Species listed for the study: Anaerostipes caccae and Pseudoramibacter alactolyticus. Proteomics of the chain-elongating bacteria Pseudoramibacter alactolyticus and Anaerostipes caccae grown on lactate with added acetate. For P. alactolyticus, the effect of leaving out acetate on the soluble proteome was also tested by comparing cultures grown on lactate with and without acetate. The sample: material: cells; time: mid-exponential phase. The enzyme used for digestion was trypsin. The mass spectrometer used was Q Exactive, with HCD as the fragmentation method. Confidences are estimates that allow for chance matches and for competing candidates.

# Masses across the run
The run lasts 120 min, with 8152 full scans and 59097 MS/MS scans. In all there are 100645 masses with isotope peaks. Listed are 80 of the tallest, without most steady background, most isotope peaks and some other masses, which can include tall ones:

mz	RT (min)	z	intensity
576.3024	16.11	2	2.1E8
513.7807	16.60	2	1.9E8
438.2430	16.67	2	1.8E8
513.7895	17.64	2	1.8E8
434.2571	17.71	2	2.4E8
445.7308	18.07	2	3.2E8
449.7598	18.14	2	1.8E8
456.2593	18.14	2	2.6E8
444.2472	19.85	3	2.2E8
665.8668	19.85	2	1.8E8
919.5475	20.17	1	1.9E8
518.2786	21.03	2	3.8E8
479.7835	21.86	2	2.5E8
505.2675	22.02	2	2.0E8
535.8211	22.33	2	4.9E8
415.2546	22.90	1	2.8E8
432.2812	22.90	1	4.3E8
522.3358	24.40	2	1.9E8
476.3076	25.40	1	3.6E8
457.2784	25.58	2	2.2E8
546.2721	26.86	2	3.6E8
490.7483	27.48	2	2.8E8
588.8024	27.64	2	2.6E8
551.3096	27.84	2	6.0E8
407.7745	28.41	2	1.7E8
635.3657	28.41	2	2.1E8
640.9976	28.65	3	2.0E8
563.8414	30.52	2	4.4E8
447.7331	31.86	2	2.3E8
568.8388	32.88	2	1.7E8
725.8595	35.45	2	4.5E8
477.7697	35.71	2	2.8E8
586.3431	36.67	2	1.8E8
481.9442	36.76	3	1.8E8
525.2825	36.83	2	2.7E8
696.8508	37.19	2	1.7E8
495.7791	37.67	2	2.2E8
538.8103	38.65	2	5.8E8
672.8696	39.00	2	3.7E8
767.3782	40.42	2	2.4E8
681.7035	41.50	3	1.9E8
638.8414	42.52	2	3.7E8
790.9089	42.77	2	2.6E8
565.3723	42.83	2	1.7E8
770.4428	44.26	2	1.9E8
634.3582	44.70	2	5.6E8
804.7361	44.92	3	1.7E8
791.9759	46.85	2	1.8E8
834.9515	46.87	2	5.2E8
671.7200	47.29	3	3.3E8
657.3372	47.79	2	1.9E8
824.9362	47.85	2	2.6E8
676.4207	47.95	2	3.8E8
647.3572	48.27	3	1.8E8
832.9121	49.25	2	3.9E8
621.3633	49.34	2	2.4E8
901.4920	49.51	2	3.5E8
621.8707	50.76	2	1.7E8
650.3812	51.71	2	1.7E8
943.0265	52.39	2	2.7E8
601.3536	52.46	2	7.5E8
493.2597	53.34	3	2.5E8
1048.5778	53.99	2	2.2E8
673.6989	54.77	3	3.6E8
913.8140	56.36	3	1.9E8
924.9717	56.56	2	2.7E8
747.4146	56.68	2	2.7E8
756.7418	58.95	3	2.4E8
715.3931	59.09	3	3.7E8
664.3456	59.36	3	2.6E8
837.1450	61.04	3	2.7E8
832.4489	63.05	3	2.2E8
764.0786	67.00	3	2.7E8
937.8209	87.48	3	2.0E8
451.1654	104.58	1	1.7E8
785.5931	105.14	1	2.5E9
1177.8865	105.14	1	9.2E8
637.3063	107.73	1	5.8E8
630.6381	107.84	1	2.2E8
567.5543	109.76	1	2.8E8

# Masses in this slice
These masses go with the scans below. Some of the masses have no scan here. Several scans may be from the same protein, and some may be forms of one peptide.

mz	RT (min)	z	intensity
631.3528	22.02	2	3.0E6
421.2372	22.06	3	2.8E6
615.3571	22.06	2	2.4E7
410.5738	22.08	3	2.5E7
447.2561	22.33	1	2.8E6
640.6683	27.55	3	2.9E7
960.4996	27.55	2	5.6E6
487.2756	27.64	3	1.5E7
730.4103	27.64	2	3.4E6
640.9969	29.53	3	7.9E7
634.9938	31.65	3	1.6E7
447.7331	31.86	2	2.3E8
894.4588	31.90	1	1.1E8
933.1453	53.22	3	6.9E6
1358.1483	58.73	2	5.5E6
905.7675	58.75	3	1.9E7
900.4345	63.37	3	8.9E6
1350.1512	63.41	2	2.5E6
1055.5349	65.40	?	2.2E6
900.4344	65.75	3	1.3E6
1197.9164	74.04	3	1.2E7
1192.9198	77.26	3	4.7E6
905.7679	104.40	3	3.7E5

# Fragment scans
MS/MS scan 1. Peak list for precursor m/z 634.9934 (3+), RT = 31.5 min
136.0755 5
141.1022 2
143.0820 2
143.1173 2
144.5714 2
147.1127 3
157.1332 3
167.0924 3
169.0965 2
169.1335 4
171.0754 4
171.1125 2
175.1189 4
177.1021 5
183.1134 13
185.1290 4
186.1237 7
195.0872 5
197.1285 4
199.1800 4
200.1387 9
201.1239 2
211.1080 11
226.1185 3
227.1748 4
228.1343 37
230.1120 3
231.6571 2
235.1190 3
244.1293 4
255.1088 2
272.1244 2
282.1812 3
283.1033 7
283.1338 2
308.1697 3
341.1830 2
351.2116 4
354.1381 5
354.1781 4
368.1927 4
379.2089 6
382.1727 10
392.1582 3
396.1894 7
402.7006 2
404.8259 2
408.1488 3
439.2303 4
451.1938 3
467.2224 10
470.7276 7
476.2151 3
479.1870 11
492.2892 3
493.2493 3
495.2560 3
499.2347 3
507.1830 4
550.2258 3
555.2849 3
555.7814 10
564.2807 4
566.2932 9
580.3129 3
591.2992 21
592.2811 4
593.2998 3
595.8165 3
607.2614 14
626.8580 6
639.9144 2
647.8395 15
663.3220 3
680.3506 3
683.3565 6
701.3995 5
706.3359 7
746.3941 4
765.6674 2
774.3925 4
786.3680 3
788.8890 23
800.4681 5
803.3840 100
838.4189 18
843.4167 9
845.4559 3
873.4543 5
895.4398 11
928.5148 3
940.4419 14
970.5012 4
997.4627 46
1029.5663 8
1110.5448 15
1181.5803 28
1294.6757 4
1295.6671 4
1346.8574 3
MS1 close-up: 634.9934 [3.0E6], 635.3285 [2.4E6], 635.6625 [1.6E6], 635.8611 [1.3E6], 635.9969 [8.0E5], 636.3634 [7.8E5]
Interpretation: LNVN[-17.0265]GGAIAIGHPVGASGC[+57.0215]R, 0.70
Source protein: Acetyl-CoA acetyltransferase (ANACAC_00256, B0M9N4, Anaerostipes caccae), if the peptide is right
Fragment ions:
* 175.1189 = y1
* 607.2614 = y6
* 706.3359 = y7
* 803.3840 = y8
* 940.4419 = y9
* 470.7276 = y9^2
* 997.4627 = y10
* 499.2347 = y10^2
* 1110.5448 = y11
* 555.7814 = y11^2
* 1181.5803 = y12
* 591.2992 = y12^2
* 1294.6757 = y13
* 647.8395 = y13^2
* 683.3565 = y14^2
* 788.8890 = y17^2
* 838.4189 = y18^2
* 895.4398 = y19^2
* 228.1343 = b2
* 786.3680 = y8-17
* 211.1080 = b2-17
* 592.2811 = b7-17
* 200.1387 = a2
* 143.1173 = int IG-28
* 157.1332 = int AI-28
* 167.0924 = int GH-28
* 169.1335 = int PV-28
* 171.1125 = int IG
* 185.1290 = int AI
* 195.0872 = int GH
* 197.1285 = int PV
* 235.1190 = int HP
* 283.1033 = int N[-17.0265]GGA
* 308.1697 = int IGH
* 379.2089 = int AIGH

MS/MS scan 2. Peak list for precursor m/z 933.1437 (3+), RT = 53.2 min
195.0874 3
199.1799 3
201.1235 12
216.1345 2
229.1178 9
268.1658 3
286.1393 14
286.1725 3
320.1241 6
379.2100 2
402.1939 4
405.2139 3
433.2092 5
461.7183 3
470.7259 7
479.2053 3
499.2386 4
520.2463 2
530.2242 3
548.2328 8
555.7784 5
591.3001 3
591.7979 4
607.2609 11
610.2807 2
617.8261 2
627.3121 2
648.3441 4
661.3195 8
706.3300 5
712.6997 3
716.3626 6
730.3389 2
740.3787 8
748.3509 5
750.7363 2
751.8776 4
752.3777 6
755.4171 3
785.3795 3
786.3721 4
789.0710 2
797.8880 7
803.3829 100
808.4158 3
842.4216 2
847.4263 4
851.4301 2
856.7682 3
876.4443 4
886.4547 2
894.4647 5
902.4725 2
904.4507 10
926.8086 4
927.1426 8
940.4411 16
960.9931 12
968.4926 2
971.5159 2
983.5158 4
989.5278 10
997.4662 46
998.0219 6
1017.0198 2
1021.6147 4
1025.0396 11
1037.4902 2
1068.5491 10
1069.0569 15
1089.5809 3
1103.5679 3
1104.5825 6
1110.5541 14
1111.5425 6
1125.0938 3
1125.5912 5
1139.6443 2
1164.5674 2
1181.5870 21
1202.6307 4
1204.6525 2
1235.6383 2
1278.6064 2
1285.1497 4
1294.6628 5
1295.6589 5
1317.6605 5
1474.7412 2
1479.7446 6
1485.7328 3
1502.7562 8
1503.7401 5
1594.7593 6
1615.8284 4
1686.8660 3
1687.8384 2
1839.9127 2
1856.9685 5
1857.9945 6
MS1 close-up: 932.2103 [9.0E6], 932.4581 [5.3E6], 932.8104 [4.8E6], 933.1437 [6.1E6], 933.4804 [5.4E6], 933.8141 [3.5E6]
Interpretation: DLGFDLSKLNVN[+0.9840]GGAIAIGHPVGASGC[+57.0215]R at M+1, 0.90
Source protein: Acetyl-CoA acetyltransferase (ANACAC_00256, B0M9N4, Anaerostipes caccae)
Fragment ions:
* 479.2053 = y4
* 607.2609 = y6
* 706.3300 = y7
* 803.3829 = y8
* 402.1939 = y8^2
* 940.4411 = y9
* 470.7259 = y9^2
* 997.4662 = y10
* 499.2386 = y10^2
* 1110.5541 = y11
* 555.7784 = y11^2
* 1181.5870 = y12
* 591.3001 = y12^2
* 1294.6628 = y13
* 1479.7446 = y16
* 740.3787 = y16^2
* 1594.7593 = y17
* 797.8880 = y17^2
* 847.4263 = y18^2
* 904.4507 = y19^2
* 960.9931 = y20^2
* 1025.0396 = y21^2
* 1068.5491 = y22^2
* 1125.0938 = y23^2
* 856.7682 = y26^3
* 894.4647 = y27^3
* 229.1178 = b2
* 286.1393 = b3
* 433.2092 = b4
* 548.2328 = b5
* 661.3195 = b6
* 748.3509 = b7
* 876.4443 = b8
* 989.5278 = b9
* 1103.5679 = b10
* 1202.6307 = b11
* 1317.6605 = b12
* 716.3626 = b14^2
* 1502.7562 = b15
* 751.8776 = b15^2
* 1615.8284 = b16
* 808.4158 = b16^2
* 1686.8660 = b17
* 1856.9685 = b19
* 785.3795 = y8-18
* 461.7183 = y9-18^2
* 1164.5674 = y12-17
* 530.2242 = b5-18
* 730.3389 = b7-18
* 971.5159 = b9-18
* 1485.7328 = b15-17
* 201.1235 = a2
* 405.2139 = a4
* 926.8086 = p-18^3
* 927.1426 = p-17^3
* 195.0874 = int GH
* 216.1345 = int SK
* 320.1241 = int GFD
* 379.2100 = int AIGH
* 591.7979 = y12^2 M+1
* 752.3777 = b15^2 M+1
* 1069.0569 = y22^2 M+1
* 1125.5912 = y23^2 M+1
* 1295.6589 = y13 M+1

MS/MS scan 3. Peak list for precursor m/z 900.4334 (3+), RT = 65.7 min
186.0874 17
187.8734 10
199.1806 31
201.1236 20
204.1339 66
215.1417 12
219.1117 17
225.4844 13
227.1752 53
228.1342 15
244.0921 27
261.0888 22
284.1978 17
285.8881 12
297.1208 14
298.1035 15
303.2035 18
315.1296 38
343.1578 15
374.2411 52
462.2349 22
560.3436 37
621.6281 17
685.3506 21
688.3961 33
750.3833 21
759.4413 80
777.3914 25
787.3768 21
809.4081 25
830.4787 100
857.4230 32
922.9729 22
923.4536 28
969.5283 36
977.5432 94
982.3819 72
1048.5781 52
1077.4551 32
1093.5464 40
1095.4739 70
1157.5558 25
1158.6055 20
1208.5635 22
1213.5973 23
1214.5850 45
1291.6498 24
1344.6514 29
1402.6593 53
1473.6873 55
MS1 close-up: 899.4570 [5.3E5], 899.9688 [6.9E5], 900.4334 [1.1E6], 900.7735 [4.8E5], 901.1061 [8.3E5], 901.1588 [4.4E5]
Interpretation: TGMSIDDFDLIEANEAFAAQSVAVGK, 0.99
Source protein: Acetyl-CoA acetyltransferase (ANACAC_00256, B0M9N4, Anaerostipes caccae)
Fragment ions:
* 204.1339 = y2
* 303.2035 = y3
* 374.2411 = y4
* 560.3436 = y6
* 688.3961 = y7
* 759.4413 = y8
* 830.4787 = y9
* 977.5432 = y10
* 1048.5781 = y11
* 1291.6498 = y13
* 982.3819 = b9
* 1095.4739 = b10
* 1208.5635 = b11
* 1077.4551 = b10-18
* 186.0874 = int AN
* 199.1806 = int LI-28
* 201.1236 = int SI
* 219.1117 = int AF
* 227.1752 = int LI
* 228.1342 = int AVG
* 244.0921 = int NE
* 297.1208 = int EAN-18
* 315.1296 = int EAN

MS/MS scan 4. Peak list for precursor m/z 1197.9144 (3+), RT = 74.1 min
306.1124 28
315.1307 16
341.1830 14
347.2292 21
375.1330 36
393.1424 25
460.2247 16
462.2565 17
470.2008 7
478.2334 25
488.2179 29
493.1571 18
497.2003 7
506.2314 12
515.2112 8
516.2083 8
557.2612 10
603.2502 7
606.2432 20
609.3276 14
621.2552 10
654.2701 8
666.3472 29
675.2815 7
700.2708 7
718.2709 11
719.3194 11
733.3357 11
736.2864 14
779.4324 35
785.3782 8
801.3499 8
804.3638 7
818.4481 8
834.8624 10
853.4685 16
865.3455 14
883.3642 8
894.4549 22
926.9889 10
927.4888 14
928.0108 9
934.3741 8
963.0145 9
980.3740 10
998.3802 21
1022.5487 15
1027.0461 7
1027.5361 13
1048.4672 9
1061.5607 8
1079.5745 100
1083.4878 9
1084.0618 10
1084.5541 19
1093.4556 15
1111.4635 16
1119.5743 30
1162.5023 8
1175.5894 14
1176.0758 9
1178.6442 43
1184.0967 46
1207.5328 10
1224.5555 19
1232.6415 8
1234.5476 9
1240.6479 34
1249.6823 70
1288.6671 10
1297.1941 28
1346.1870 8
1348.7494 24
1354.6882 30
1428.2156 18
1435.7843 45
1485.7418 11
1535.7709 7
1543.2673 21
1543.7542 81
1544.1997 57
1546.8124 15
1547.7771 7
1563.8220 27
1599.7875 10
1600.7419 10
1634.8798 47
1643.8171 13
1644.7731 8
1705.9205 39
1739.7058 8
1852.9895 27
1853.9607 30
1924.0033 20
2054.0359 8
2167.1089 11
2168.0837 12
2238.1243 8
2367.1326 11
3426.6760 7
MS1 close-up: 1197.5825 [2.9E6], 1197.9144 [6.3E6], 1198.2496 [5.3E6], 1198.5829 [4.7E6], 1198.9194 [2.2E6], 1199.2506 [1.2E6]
Interpretation: TGM[+15.9949]SIDDFDLIEANEAFAAQSVAVGKDLGFDLSK at M+1, 0.99
Source protein: Acetyl-CoA acetyltransferase (ANACAC_00256, B0M9N4, Anaerostipes caccae)
Fragment ions:
* 347.2292 = y3
* 462.2565 = y4
* 609.3276 = y5
* 666.3472 = y6
* 779.4324 = y7
* 894.4549 = y8
* 1022.5487 = y9
* 1079.5745 = y10
* 1178.6442 = y11
* 1249.6823 = y12
* 1348.7494 = y13
* 1435.7843 = y14
* 1563.8220 = y15
* 1634.8798 = y16
* 1705.9205 = y17
* 853.4685 = y17^2
* 1852.9895 = y18
* 926.9889 = y18^2
* 1924.0033 = y19
* 1027.0461 = y20^2
* 2167.1089 = y21
* 1084.0618 = y21^2
* 2238.1243 = y22
* 1119.5743 = y22^2
* 1184.0967 = y23^2
* 1240.6479 = y24^2
* 1297.1941 = y25^2
* 1354.6882 = y26^2
* 1428.2156 = y27^2
* 1485.7418 = y28^2
* 1543.2673 = y29^2
* 1599.7875 = y30^2
* 306.1124 = b3
* 393.1424 = b4
* 506.2314 = b5
* 621.2552 = b6
* 736.2864 = b7
* 883.3642 = b8
* 998.3802 = b9
* 1111.4635 = b10
* 1224.5555 = b11
* 1061.5607 = y10-18
* 1232.6415 = y12-17
* 1546.8124 = y15-17
* 1175.5894 = y23-17^2
* 1288.6671 = y25-17^2
* 1346.1870 = y26-17^2
* 375.1330 = b4-18
* 488.2179 = b5-18
* 557.2612 = b6-64
* 603.2502 = b6-18
* 718.2709 = b7-18
* 865.3455 = b8-18
* 980.3740 = b9-18
* 1093.4556 = b10-18
* 478.2334 = a5
* 315.1307 = int EAN
* 493.1571 = int DDFD
* 927.4888 = y18^2 M+1
* 1084.5541 = y21^2 M+1

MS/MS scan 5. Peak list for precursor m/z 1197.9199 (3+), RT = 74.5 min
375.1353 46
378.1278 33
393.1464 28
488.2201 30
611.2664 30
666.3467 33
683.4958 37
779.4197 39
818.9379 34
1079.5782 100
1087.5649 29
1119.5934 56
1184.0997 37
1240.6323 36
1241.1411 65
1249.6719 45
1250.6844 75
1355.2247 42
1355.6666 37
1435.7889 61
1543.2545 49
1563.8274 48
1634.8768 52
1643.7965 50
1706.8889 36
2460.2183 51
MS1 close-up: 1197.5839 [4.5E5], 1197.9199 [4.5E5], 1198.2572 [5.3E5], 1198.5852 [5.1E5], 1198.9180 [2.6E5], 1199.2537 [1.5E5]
Interpretation: TGM[+15.9949]SIDDFDLIEANEAFAAQSVAVGKDLGFDLSK at M+1, 0.90
Source protein: Acetyl-CoA acetyltransferase (ANACAC_00256, B0M9N4, Anaerostipes caccae)
Fragment ions:
* 666.3467 = y6
* 779.4197 = y7
* 1079.5782 = y10
* 1249.6719 = y12
* 1435.7889 = y14
* 1563.8274 = y15
* 1634.8768 = y16
* 1119.5934 = y22^2
* 1184.0997 = y23^2
* 1240.6323 = y24^2
* 1543.2545 = y29^2
* 393.1464 = b4
* 375.1353 = b4-18
* 488.2201 = b5-18
* 378.1278 = int DDF
* 1241.1411 = y24^2 M+1
* 1250.6844 = y12 M+1

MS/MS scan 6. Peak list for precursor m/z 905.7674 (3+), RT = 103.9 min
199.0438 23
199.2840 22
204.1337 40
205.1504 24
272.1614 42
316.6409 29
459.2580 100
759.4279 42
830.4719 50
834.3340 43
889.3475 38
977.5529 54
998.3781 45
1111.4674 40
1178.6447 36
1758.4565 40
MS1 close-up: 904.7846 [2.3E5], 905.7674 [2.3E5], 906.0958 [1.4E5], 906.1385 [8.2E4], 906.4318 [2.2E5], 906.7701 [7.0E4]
Against scan 3, the neutral mass is about 16.00 Da heavier. Recurring here: scan 3's y2, y8, y9 and y10. Moved by the same mass: that scan's b9 to 998.3781, b10 to 1111.4674.
Interpretation: TGM[+15.9949]SIDDFDLIEANEAFAAQSVAVGK, 0.60
Source protein: Acetyl-CoA acetyltransferase (ANACAC_00256, B0M9N4, Anaerostipes caccae), if the peptide is right
Fragment ions:
* 204.1337 = y2
* 759.4279 = y8
* 830.4719 = y9
* 977.5529 = y10
* 998.3781 = b9
* 1111.4674 = b10
* 272.1614 = y6-17^2

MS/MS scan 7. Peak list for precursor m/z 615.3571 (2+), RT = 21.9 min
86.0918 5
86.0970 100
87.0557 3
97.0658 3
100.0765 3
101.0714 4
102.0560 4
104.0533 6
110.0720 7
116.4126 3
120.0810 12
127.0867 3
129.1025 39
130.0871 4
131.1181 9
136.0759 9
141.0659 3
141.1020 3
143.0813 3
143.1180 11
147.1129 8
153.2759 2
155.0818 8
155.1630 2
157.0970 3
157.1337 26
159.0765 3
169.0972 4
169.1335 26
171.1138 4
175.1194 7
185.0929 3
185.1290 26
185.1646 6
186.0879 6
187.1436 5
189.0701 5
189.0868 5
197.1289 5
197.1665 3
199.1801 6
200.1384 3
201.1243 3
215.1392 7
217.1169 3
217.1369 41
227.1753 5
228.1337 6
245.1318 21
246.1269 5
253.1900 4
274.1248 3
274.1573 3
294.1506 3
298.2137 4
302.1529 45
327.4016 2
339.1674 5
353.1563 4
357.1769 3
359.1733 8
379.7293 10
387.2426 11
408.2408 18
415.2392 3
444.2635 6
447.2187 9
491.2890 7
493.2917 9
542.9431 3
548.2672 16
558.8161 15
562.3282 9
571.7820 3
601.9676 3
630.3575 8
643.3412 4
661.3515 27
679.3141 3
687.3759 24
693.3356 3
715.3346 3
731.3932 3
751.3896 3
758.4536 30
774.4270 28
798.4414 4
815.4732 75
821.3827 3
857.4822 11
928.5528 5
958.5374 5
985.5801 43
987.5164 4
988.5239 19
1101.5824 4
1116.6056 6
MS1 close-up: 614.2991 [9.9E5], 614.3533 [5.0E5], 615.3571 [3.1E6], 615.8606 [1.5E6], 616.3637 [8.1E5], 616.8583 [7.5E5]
Interpretation: IMGIGPVASTRK, 0.99
Source protein: Acetyl-CoA acetyltransferase (ANACAC_00256, B0M9N4, Anaerostipes caccae)
Fragment ions:
* 147.1129 = y1
* 491.2890 = y4
* 562.3282 = y5
* 758.4536 = y7
* 379.7293 = y7^2
* 815.4732 = y8
* 408.2408 = y8^2
* 928.5528 = y9
* 985.5801 = y10
* 493.2917 = y10^2
* 1116.6056 = y11
* 558.8161 = y11^2
* 245.1318 = b2
* 302.1529 = b3
* 415.2392 = b4
* 129.1025 = y1-18
* 130.0871 = y1-17
* 798.4414 = y8-17
* 217.1369 = a2
* 274.1573 = a3
* 387.2426 = a4
* 127.0867 = int GP-28
* 141.0659 = int AS-18
* 143.1180 = int GI-28
* 155.0818 = int GP
* 159.0765 = int AS
* 169.1335 = int PV-28
* 171.1138 = int GI
* 189.0701 = int MG
* 189.0868 = int ST
* 197.1289 = int PV
* 228.1337 = int GIG
* 359.1733 = int MGIG
* 86.0970 = imm. L/I
* 104.0533 = imm. M

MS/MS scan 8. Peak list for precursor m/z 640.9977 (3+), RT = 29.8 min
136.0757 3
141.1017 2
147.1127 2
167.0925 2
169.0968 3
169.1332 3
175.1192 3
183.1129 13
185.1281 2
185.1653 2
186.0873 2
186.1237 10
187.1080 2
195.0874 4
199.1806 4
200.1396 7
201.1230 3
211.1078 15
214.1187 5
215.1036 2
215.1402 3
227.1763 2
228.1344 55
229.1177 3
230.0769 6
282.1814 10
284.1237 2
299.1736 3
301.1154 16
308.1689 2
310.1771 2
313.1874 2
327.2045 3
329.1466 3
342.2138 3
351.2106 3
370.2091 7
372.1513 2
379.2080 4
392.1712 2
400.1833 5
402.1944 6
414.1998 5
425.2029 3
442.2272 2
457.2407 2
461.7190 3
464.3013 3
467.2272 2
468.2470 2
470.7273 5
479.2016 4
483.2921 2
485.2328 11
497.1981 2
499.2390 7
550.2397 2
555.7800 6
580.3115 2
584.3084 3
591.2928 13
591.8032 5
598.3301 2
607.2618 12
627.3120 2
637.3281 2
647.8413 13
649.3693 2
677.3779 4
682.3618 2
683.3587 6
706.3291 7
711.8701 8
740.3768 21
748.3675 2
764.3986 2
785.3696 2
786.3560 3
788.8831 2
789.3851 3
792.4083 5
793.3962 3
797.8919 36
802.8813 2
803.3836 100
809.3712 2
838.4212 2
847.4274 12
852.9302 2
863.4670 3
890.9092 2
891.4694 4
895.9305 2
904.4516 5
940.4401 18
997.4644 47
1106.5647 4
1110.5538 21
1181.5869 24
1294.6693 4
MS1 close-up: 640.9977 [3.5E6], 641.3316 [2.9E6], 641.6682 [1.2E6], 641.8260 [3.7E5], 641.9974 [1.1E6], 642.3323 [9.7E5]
Interpretation: LNVN[+0.9840]GGAIAIGHPVGASGC[+57.0215]R, 0.99
Source protein: Acetyl-CoA acetyltransferase (ANACAC_00256, B0M9N4, Anaerostipes caccae)
Fragment ions:
* 175.1192 = y1
* 392.1712 = y3
* 479.2016 = y4
* 550.2397 = y5
* 607.2618 = y6
* 706.3291 = y7
* 803.3836 = y8
* 402.1944 = y8^2
* 940.4401 = y9
* 470.7273 = y9^2
* 997.4644 = y10
* 499.2390 = y10^2
* 1110.5538 = y11
* 555.7800 = y11^2
* 1181.5869 = y12
* 591.2928 = y12^2
* 1294.6693 = y13
* 647.8413 = y13^2
* 683.3587 = y14^2
* 711.8701 = y15^2
* 740.3768 = y16^2
* 797.8919 = y17^2
* 847.4274 = y18^2
* 904.4516 = y19^2
* 228.1344 = b2
* 327.2045 = b3
* 442.2272 = b4
* 627.3120 = b7
* 785.3696 = y8-18
* 786.3560 = y8-17
* 461.7190 = y9-18^2
* 788.8831 = y17-18^2
* 789.3851 = y17-17^2
* 838.4212 = y18-18^2
* 895.9305 = y19-17^2
* 211.1078 = b2-17
* 310.1771 = b3-17
* 425.2029 = b4-17
* 677.3779 = b15-18^2
* 200.1396 = a2
* 167.0925 = int GH-28
* 185.1281 = int AI
* 186.0873 = int GGA
* 186.1237 = int NV-28
* 187.1080 = int VN[+0.9840]-28
* 195.0874 = int GH
* 214.1187 = int NV
* 215.1036 = int VN[+0.9840]
* 230.0769 = int N[+0.9840]GG
* 299.1736 = int GGAI
* 301.1154 = int N[+0.9840]GGA
* 313.1874 = int GAIA
* 329.1466 = int NVN[+0.9840]
* 379.2080 = int AIGH

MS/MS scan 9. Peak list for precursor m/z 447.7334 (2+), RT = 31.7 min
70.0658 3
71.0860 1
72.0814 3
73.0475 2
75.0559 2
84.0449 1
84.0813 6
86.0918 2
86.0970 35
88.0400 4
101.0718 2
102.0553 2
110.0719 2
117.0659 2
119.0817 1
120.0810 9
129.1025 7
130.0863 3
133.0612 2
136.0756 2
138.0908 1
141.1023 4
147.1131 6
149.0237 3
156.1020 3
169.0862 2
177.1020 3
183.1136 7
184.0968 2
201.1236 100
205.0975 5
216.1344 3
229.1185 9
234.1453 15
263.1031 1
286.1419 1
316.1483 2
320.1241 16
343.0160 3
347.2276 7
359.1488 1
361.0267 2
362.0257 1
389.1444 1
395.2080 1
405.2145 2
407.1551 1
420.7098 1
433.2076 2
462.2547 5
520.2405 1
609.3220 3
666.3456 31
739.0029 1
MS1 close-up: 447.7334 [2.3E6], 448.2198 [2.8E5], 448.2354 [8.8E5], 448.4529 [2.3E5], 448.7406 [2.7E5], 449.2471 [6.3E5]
Interpretation: DLGFDLSK, 0.99
Source protein: Acetyl-CoA acetyltransferase (ANACAC_00256, B0M9N4, Anaerostipes caccae)
Fragment ions:
* 147.1131 = y1
* 234.1453 = y2
* 347.2276 = y3
* 462.2547 = y4
* 609.3220 = y5
* 666.3456 = y6
* 229.1185 = b2
* 286.1419 = b3
* 433.2076 = b4
* 129.1025 = y1-18
* 130.0863 = y1-17
* 216.1344 = y2-18
* 88.0400 = a1
* 201.1236 = a2
* 405.2145 = a4
* 177.1020 = int GF-28
* 205.0975 = int GF
* 263.1031 = int FD
* 316.1483 = int DLS
* 320.1241 = int GFD
* 84.0813 = imm. K-17
* 86.0970 = imm. L/I
* 120.0810 = imm. F

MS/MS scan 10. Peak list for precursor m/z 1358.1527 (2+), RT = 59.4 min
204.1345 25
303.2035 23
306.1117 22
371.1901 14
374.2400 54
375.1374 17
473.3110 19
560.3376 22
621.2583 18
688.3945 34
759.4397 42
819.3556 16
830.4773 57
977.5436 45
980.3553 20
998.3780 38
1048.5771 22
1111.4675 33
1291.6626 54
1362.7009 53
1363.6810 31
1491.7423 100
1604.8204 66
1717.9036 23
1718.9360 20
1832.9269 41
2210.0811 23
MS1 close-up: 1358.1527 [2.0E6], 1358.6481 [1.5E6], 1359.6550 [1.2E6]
Relative to scan 3, the neutral mass is about 16.01 Da heavier. Recurring here: scan 3's y4, y6, y7, y8, y9, y10, y11 and y13. Shifted by that mass: scan 3's b9 to 998.3780, b10 to 1111.4675.
Interpretation: TGM[+15.9949]SIDDFDLIEANEAFAAQSVAVGK, 0.99
Source protein: Acetyl-CoA acetyltransferase (ANACAC_00256, B0M9N4, Anaerostipes caccae)
Fragment ions:
* 204.1345 = y2
* 303.2035 = y3
* 374.2400 = y4
* 473.3110 = y5
* 560.3376 = y6
* 688.3945 = y7
* 759.4397 = y8
* 830.4773 = y9
* 977.5436 = y10
* 1048.5771 = y11
* 1291.6626 = y13
* 1362.7009 = y14
* 1491.7423 = y15
* 1604.8204 = y16
* 1717.9036 = y17
* 1832.9269 = y18
* 2210.0811 = y21
* 306.1117 = b3
* 621.2583 = b6
* 998.3780 = b9
* 1111.4675 = b10
* 375.1374 = b4-18
* 819.3556 = b8-64
* 980.3553 = b9-18

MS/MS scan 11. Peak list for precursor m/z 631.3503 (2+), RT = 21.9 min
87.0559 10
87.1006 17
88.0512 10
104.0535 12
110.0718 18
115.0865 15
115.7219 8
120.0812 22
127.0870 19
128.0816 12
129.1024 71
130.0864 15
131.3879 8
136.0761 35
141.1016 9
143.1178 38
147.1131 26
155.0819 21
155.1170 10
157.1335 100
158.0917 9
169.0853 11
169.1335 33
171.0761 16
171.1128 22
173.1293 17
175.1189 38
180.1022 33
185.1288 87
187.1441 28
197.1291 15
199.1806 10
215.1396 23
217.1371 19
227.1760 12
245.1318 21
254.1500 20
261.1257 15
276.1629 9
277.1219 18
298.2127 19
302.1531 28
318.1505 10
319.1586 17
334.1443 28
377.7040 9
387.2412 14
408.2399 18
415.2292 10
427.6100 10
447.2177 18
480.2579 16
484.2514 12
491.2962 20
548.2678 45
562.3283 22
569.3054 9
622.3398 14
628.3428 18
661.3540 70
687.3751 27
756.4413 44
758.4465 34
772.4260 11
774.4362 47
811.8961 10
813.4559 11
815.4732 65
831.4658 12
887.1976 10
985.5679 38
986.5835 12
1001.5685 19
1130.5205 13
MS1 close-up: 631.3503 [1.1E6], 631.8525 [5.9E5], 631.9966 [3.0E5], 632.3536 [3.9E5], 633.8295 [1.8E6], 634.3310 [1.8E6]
Interpretation: unassigned

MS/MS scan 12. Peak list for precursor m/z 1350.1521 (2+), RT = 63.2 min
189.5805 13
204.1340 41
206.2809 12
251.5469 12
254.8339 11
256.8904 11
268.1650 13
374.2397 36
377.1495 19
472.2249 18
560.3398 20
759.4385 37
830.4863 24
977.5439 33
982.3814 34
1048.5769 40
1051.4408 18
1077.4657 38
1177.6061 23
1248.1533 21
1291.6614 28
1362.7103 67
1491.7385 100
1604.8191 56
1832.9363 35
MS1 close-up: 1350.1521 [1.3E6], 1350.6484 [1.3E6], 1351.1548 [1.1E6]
The same neutral mass as scan 3, at another charge, but 3 min earlier. The peaks in common include scan 3's b9, y2, y4, y6, y8, y10, y11 and y13.
Interpretation: TGMSIDDFDLIEANEAFAAQSVAVGK, 0.99
Source protein: Acetyl-CoA acetyltransferase (ANACAC_00256, B0M9N4, Anaerostipes caccae)
Fragment ions:
* 204.1340 = y2
* 374.2397 = y4
* 560.3398 = y6
* 759.4385 = y8
* 977.5439 = y10
* 1048.5769 = y11
* 1177.6061 = y12
* 1291.6614 = y13
* 1362.7103 = y14
* 1491.7385 = y15
* 1604.8191 = y16
* 1832.9363 = y18
* 377.1495 = b4
* 982.3814 = b9
* 472.2249 = b5-18
* 1077.4657 = b10-18

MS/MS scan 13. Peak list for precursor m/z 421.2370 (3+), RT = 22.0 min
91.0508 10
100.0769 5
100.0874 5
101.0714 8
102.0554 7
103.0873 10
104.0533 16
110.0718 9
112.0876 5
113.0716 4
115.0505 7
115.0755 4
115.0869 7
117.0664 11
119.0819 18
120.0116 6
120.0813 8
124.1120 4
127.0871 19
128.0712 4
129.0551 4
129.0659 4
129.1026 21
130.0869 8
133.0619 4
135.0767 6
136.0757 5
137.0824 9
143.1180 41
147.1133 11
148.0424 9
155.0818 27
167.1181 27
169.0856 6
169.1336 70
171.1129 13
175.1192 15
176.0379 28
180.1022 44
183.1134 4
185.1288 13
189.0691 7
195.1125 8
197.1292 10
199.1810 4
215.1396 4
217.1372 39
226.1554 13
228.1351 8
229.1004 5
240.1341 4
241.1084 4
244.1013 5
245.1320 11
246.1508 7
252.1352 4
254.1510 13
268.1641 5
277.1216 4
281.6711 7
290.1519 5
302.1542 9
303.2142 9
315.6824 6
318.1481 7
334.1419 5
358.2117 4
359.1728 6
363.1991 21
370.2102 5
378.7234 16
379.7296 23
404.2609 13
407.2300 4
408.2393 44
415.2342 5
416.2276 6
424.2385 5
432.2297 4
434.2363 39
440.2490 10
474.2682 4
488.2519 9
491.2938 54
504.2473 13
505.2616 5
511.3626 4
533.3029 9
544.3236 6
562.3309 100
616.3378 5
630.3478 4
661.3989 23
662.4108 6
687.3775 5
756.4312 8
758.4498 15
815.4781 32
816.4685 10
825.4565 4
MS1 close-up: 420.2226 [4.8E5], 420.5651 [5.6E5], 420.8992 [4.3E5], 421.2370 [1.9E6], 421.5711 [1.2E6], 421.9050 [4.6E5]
Against scan 7, the neutral mass is about 31.99 Da heavier. Shared peaks include scan 7's y1, y4, y5, y7, y7^2, y8 and y8^2. Shifted by that mass: that scan's b2 to 277.1216, b3 to 334.1419.
Interpretation: IM[+31.9898]GIGPVASTRK, 0.80
Source protein: Acetyl-CoA acetyltransferase (ANACAC_00256, B0M9N4, Anaerostipes caccae), if the peptide is right
Fragment ions:
* 147.1133 = y1
* 303.2142 = y2
* 404.2609 = y3
* 491.2938 = y4
* 246.1508 = y4^2
* 562.3309 = y5
* 281.6711 = y5^2
* 661.3989 = y6
* 758.4498 = y7
* 379.7296 = y7^2
* 815.4781 = y8
* 408.2393 = y8^2
* 277.1216 = b2
* 334.1419 = b3
* 504.2473 = b5
* 129.1026 = y1-18
* 130.0869 = y1-17
* 474.2682 = y4-17
* 544.3236 = y5-18
* 415.2342 = p-18^3
* 228.1351 = int GIG
* 254.1510 = int GPV
* 268.1641 = int IGP
* 416.2276 = int ASTR
* 104.0533 = imm. M
* 112.0876 = imm. R-17

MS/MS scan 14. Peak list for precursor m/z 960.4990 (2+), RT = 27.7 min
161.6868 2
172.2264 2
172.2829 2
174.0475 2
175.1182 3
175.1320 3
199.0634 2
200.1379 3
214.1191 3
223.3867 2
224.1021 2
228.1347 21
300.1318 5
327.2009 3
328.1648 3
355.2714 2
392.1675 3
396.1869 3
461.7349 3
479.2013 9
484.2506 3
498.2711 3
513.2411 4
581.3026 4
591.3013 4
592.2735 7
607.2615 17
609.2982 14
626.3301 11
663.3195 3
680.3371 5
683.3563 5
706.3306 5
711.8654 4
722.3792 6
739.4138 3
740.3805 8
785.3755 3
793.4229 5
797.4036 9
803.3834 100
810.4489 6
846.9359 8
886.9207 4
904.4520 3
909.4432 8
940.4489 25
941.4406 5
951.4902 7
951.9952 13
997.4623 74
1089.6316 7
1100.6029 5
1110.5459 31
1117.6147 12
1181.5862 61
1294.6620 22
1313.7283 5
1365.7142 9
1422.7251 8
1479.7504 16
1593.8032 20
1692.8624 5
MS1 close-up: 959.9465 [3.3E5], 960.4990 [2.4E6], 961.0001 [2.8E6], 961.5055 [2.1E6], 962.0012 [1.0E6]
Against scan 8, this peptide measures about 0.99 Da lighter. The peaks in common include that scan's y10, y11, y12, y12^2, y13, y14^2, y15^2 and y16^2. Moved by the same mass, divided by the ion's charge: that scan's b7 to 626.3301, y17^2 to 797.4036, y18^2 to 846.9359.
Interpretation: LNVNGGAIAIGHPVGASGC[+57.0215]R, 0.99
Source protein: Acetyl-CoA acetyltransferase (ANACAC_00256, B0M9N4, Anaerostipes caccae)
Fragment ions:
* 175.1182 = y1
* 392.1675 = y3
* 479.2013 = y4
* 607.2615 = y6
* 706.3306 = y7
* 803.3834 = y8
* 940.4489 = y9
* 997.4623 = y10
* 1110.5459 = y11
* 1181.5862 = y12
* 591.3013 = y12^2
* 1294.6620 = y13
* 1365.7142 = y14
* 683.3563 = y14^2
* 1422.7251 = y15
* 711.8654 = y15^2
* 1479.7504 = y16
* 740.3805 = y16^2
* 1593.8032 = y17
* 797.4036 = y17^2
* 1692.8624 = y18
* 846.9359 = y18^2
* 228.1347 = b2
* 327.2009 = b3
* 498.2711 = b5
* 626.3301 = b7
* 739.4138 = b8
* 810.4489 = b9
* 1117.6147 = b12
* 1313.7283 = b14
* 793.4229 = b18^2
* 785.3755 = y8-18
* 609.2982 = b7-17
* 722.3792 = b8-17
* 1100.6029 = b12-17
* 200.1379 = a2
* 951.4902 = p-18^2
* 951.9952 = p-17^2
* 214.1191 = int NV
* 300.1318 = int NGGA
* 328.1648 = int NVN

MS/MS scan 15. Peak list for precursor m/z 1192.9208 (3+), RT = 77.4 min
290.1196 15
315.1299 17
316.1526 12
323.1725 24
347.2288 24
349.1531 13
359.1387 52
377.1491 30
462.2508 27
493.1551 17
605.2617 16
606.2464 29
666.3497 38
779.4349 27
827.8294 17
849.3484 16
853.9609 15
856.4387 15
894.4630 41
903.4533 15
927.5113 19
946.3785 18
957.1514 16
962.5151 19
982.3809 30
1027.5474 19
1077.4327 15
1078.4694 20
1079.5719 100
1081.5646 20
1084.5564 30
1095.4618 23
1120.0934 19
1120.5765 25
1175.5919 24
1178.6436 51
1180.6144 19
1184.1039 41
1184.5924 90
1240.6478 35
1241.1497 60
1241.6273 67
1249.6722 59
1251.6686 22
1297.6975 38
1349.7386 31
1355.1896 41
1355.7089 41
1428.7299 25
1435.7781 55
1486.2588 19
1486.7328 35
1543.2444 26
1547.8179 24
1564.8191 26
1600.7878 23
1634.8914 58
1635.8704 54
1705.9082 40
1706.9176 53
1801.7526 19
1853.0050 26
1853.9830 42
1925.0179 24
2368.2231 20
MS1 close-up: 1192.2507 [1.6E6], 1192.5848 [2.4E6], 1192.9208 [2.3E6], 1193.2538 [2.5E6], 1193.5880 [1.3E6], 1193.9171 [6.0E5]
Interpretation: TGMSIDDFDLIEANEAFAAQ[+0.9840]SVAVGKDLGFDLSK at M+1, 0.55; alternatively TGMSIDDFDLIEAN[+0.9840]EAFAAQSVAVGKDLGFDLSK at M+1, 0.25; alternatively TGMSIDDFDLIEANEAFAAQSVAVGKDLGFDLSK at M+2, 0.10
Source protein: Acetyl-CoA acetyltransferase (ANACAC_00256, B0M9N4, Anaerostipes caccae)
Fragment ions for the first candidate:
* 347.2288 = y3
* 462.2508 = y4
* 666.3497 = y6
* 779.4349 = y7
* 894.4630 = y8
* 1079.5719 = y10
* 1178.6436 = y11
* 1249.6722 = y12
* 1435.7781 = y14
* 1564.8191 = y15
* 1635.8704 = y16
* 1706.9176 = y17
* 853.9609 = y17^2
* 1853.9830 = y18
* 1925.0179 = y19
* 1027.5474 = y20^2
* 1084.5564 = y21^2
* 1120.0934 = y22^2
* 2368.2231 = y23
* 1184.5924 = y23^2
* 1241.1497 = y24^2
* 1297.6975 = y25^2
* 1355.1896 = y26^2
* 1428.7299 = y27^2
* 1486.2588 = y28^2
* 290.1196 = b3
* 377.1491 = b4
* 605.2617 = b6
* 982.3809 = b9
* 1095.4618 = b10
* 1547.8179 = y15-17
* 1175.5919 = y23-18^2
* 359.1387 = b4-18
* 849.3484 = b8-18
* 349.1531 = a4
* 315.1299 = int EAN
* 316.1526 = int SID

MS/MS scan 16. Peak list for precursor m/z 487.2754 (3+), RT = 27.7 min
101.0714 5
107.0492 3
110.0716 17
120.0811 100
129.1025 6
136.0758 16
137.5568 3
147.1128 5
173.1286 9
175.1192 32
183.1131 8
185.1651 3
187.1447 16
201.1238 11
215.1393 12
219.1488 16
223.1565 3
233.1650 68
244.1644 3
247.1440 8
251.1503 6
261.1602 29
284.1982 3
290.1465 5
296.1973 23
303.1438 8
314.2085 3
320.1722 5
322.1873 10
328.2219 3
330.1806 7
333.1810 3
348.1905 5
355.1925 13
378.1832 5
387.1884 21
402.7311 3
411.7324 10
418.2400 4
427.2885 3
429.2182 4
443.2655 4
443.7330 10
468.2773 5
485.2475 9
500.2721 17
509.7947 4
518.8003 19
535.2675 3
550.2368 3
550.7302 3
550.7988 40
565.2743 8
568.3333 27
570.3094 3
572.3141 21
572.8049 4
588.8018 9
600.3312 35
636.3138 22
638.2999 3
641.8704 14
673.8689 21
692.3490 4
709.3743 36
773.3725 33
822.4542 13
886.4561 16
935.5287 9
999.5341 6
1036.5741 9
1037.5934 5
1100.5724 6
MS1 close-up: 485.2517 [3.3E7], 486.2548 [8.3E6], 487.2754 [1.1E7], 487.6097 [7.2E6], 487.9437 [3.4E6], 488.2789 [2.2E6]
Interpretation: IFVTLLHAM[+15.9949]KDR, 0.99
Source protein: Acetyl-CoA acetyltransferase (ANACAC_00256, B0M9N4, Anaerostipes caccae)
Fragment ions:
* 175.1192 = y1
* 290.1465 = y2
* 418.2400 = y3
* 565.2743 = y4
* 636.3138 = y5
* 773.3725 = y6
* 387.1884 = y6^2
* 886.4561 = y7
* 443.7330 = y7^2
* 999.5341 = y8
* 500.2721 = y8^2
* 550.7988 = y9^2
* 600.3312 = y10^2
* 673.8689 = y11^2
* 261.1602 = b2
* 572.3141 = y5-64
* 709.3743 = y6-64
* 355.1925 = y6-64^2
* 378.1832 = y6-18^2
* 822.4542 = y7-64
* 411.7324 = y7-64^2
* 468.2773 = y8-64^2
* 518.8003 = y9-64^2
* 568.3333 = y10-64^2
* 641.8704 = y11-64^2
* 443.2655 = b4-18
* 233.1650 = a2
* 173.1286 = int VT-28
* 183.1131 = int VT-18
* 187.1447 = int TL-28
* 201.1238 = int VT
* 215.1393 = int TL
* 219.1488 = int FV-28
* 223.1565 = int LH-28
* 247.1440 = int FV
* 251.1503 = int LH
* 296.1973 = int VTL-18
* 314.2085 = int VTL
* 322.1873 = int LHA
* 328.2219 = int TLL
* 330.1806 = int FVT-18
* 348.1905 = int FVT
* 427.2885 = int VTLL
* 110.0716 = imm. H
* 120.0811 = imm. F

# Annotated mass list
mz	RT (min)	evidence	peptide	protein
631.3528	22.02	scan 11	no label	-
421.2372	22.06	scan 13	IM[+31.9898]GIGPVASTRK (uncertain)	Acetyl-CoA acetyltransferase (B0M9N4), if the peptide is right
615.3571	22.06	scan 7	IMGIGPVASTRK	Acetyl-CoA acetyltransferase (B0M9N4)
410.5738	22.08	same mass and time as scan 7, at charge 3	IMGIGPVASTRK	Acetyl-CoA acetyltransferase (B0M9N4)
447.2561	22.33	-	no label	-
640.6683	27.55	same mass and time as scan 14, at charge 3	LNVNGGAIAIGHPVGASGC[+57.0215]R	Acetyl-CoA acetyltransferase (B0M9N4)
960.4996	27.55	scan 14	LNVNGGAIAIGHPVGASGC[+57.0215]R	Acetyl-CoA acetyltransferase (B0M9N4)
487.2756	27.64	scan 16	IFVTLLHAM[+15.9949]KDR	Acetyl-CoA acetyltransferase (B0M9N4)
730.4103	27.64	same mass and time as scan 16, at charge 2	IFVTLLHAM[+15.9949]KDR	Acetyl-CoA acetyltransferase (B0M9N4)
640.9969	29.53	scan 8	LNVN[+0.9840]GGAIAIGHPVGASGC[+57.0215]R	Acetyl-CoA acetyltransferase (B0M9N4)
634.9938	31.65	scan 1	LNVN[-17.0265]GGAIAIGHPVGASGC[+57.0215]R (uncertain)	Acetyl-CoA acetyltransferase (B0M9N4), if the peptide is right
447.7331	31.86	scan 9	DLGFDLSK	Acetyl-CoA acetyltransferase (B0M9N4)
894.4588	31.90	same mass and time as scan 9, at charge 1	DLGFDLSK	Acetyl-CoA acetyltransferase (B0M9N4)
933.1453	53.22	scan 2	DLGFDLSKLNVN[+0.9840]GGAIAIGHPVGASGC[+57.0215]R at M+1	Acetyl-CoA acetyltransferase (B0M9N4)
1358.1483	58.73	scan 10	TGM[+15.9949]SIDDFDLIEANEAFAAQSVAVGK	Acetyl-CoA acetyltransferase (B0M9N4)
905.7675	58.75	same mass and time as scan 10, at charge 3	TGM[+15.9949]SIDDFDLIEANEAFAAQSVAVGK	Acetyl-CoA acetyltransferase (B0M9N4)
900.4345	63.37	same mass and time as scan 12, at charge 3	TGMSIDDFDLIEANEAFAAQSVAVGK	Acetyl-CoA acetyltransferase (B0M9N4)
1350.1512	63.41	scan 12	TGMSIDDFDLIEANEAFAAQSVAVGK	Acetyl-CoA acetyltransferase (B0M9N4)
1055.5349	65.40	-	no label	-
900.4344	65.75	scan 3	TGMSIDDFDLIEANEAFAAQSVAVGK	Acetyl-CoA acetyltransferase (B0M9N4)
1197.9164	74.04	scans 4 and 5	TGM[+15.9949]SIDDFDLIEANEAFAAQSVAVGKDLGFDLSK at M+1	Acetyl-CoA acetyltransferase (B0M9N4)
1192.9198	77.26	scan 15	TGMSIDDFDLIEANEAFAAQ[+0.9840]SVAVGKDLGFDLSK at M+1 (uncertain)	Acetyl-CoA acetyltransferase (B0M9N4)
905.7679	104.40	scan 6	TGM[+15.9949]SIDDFDLIEANEAFAAQSVAVGK (uncertain)	Acetyl-CoA acetyltransferase (B0M9N4), if the peptide is right

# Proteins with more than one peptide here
- Scans 2, 3, 4, 5, 7, 8, 9, 10, 12, 14, 15 and 16: 7 peptides of Acetyl-CoA acetyltransferase (ANACAC_00256, B0M9N4, Anaerostipes caccae). These scans cover residues 288-299 and 304-369 of its 393 residues. Scans 1, 6 and 13 may belong here too.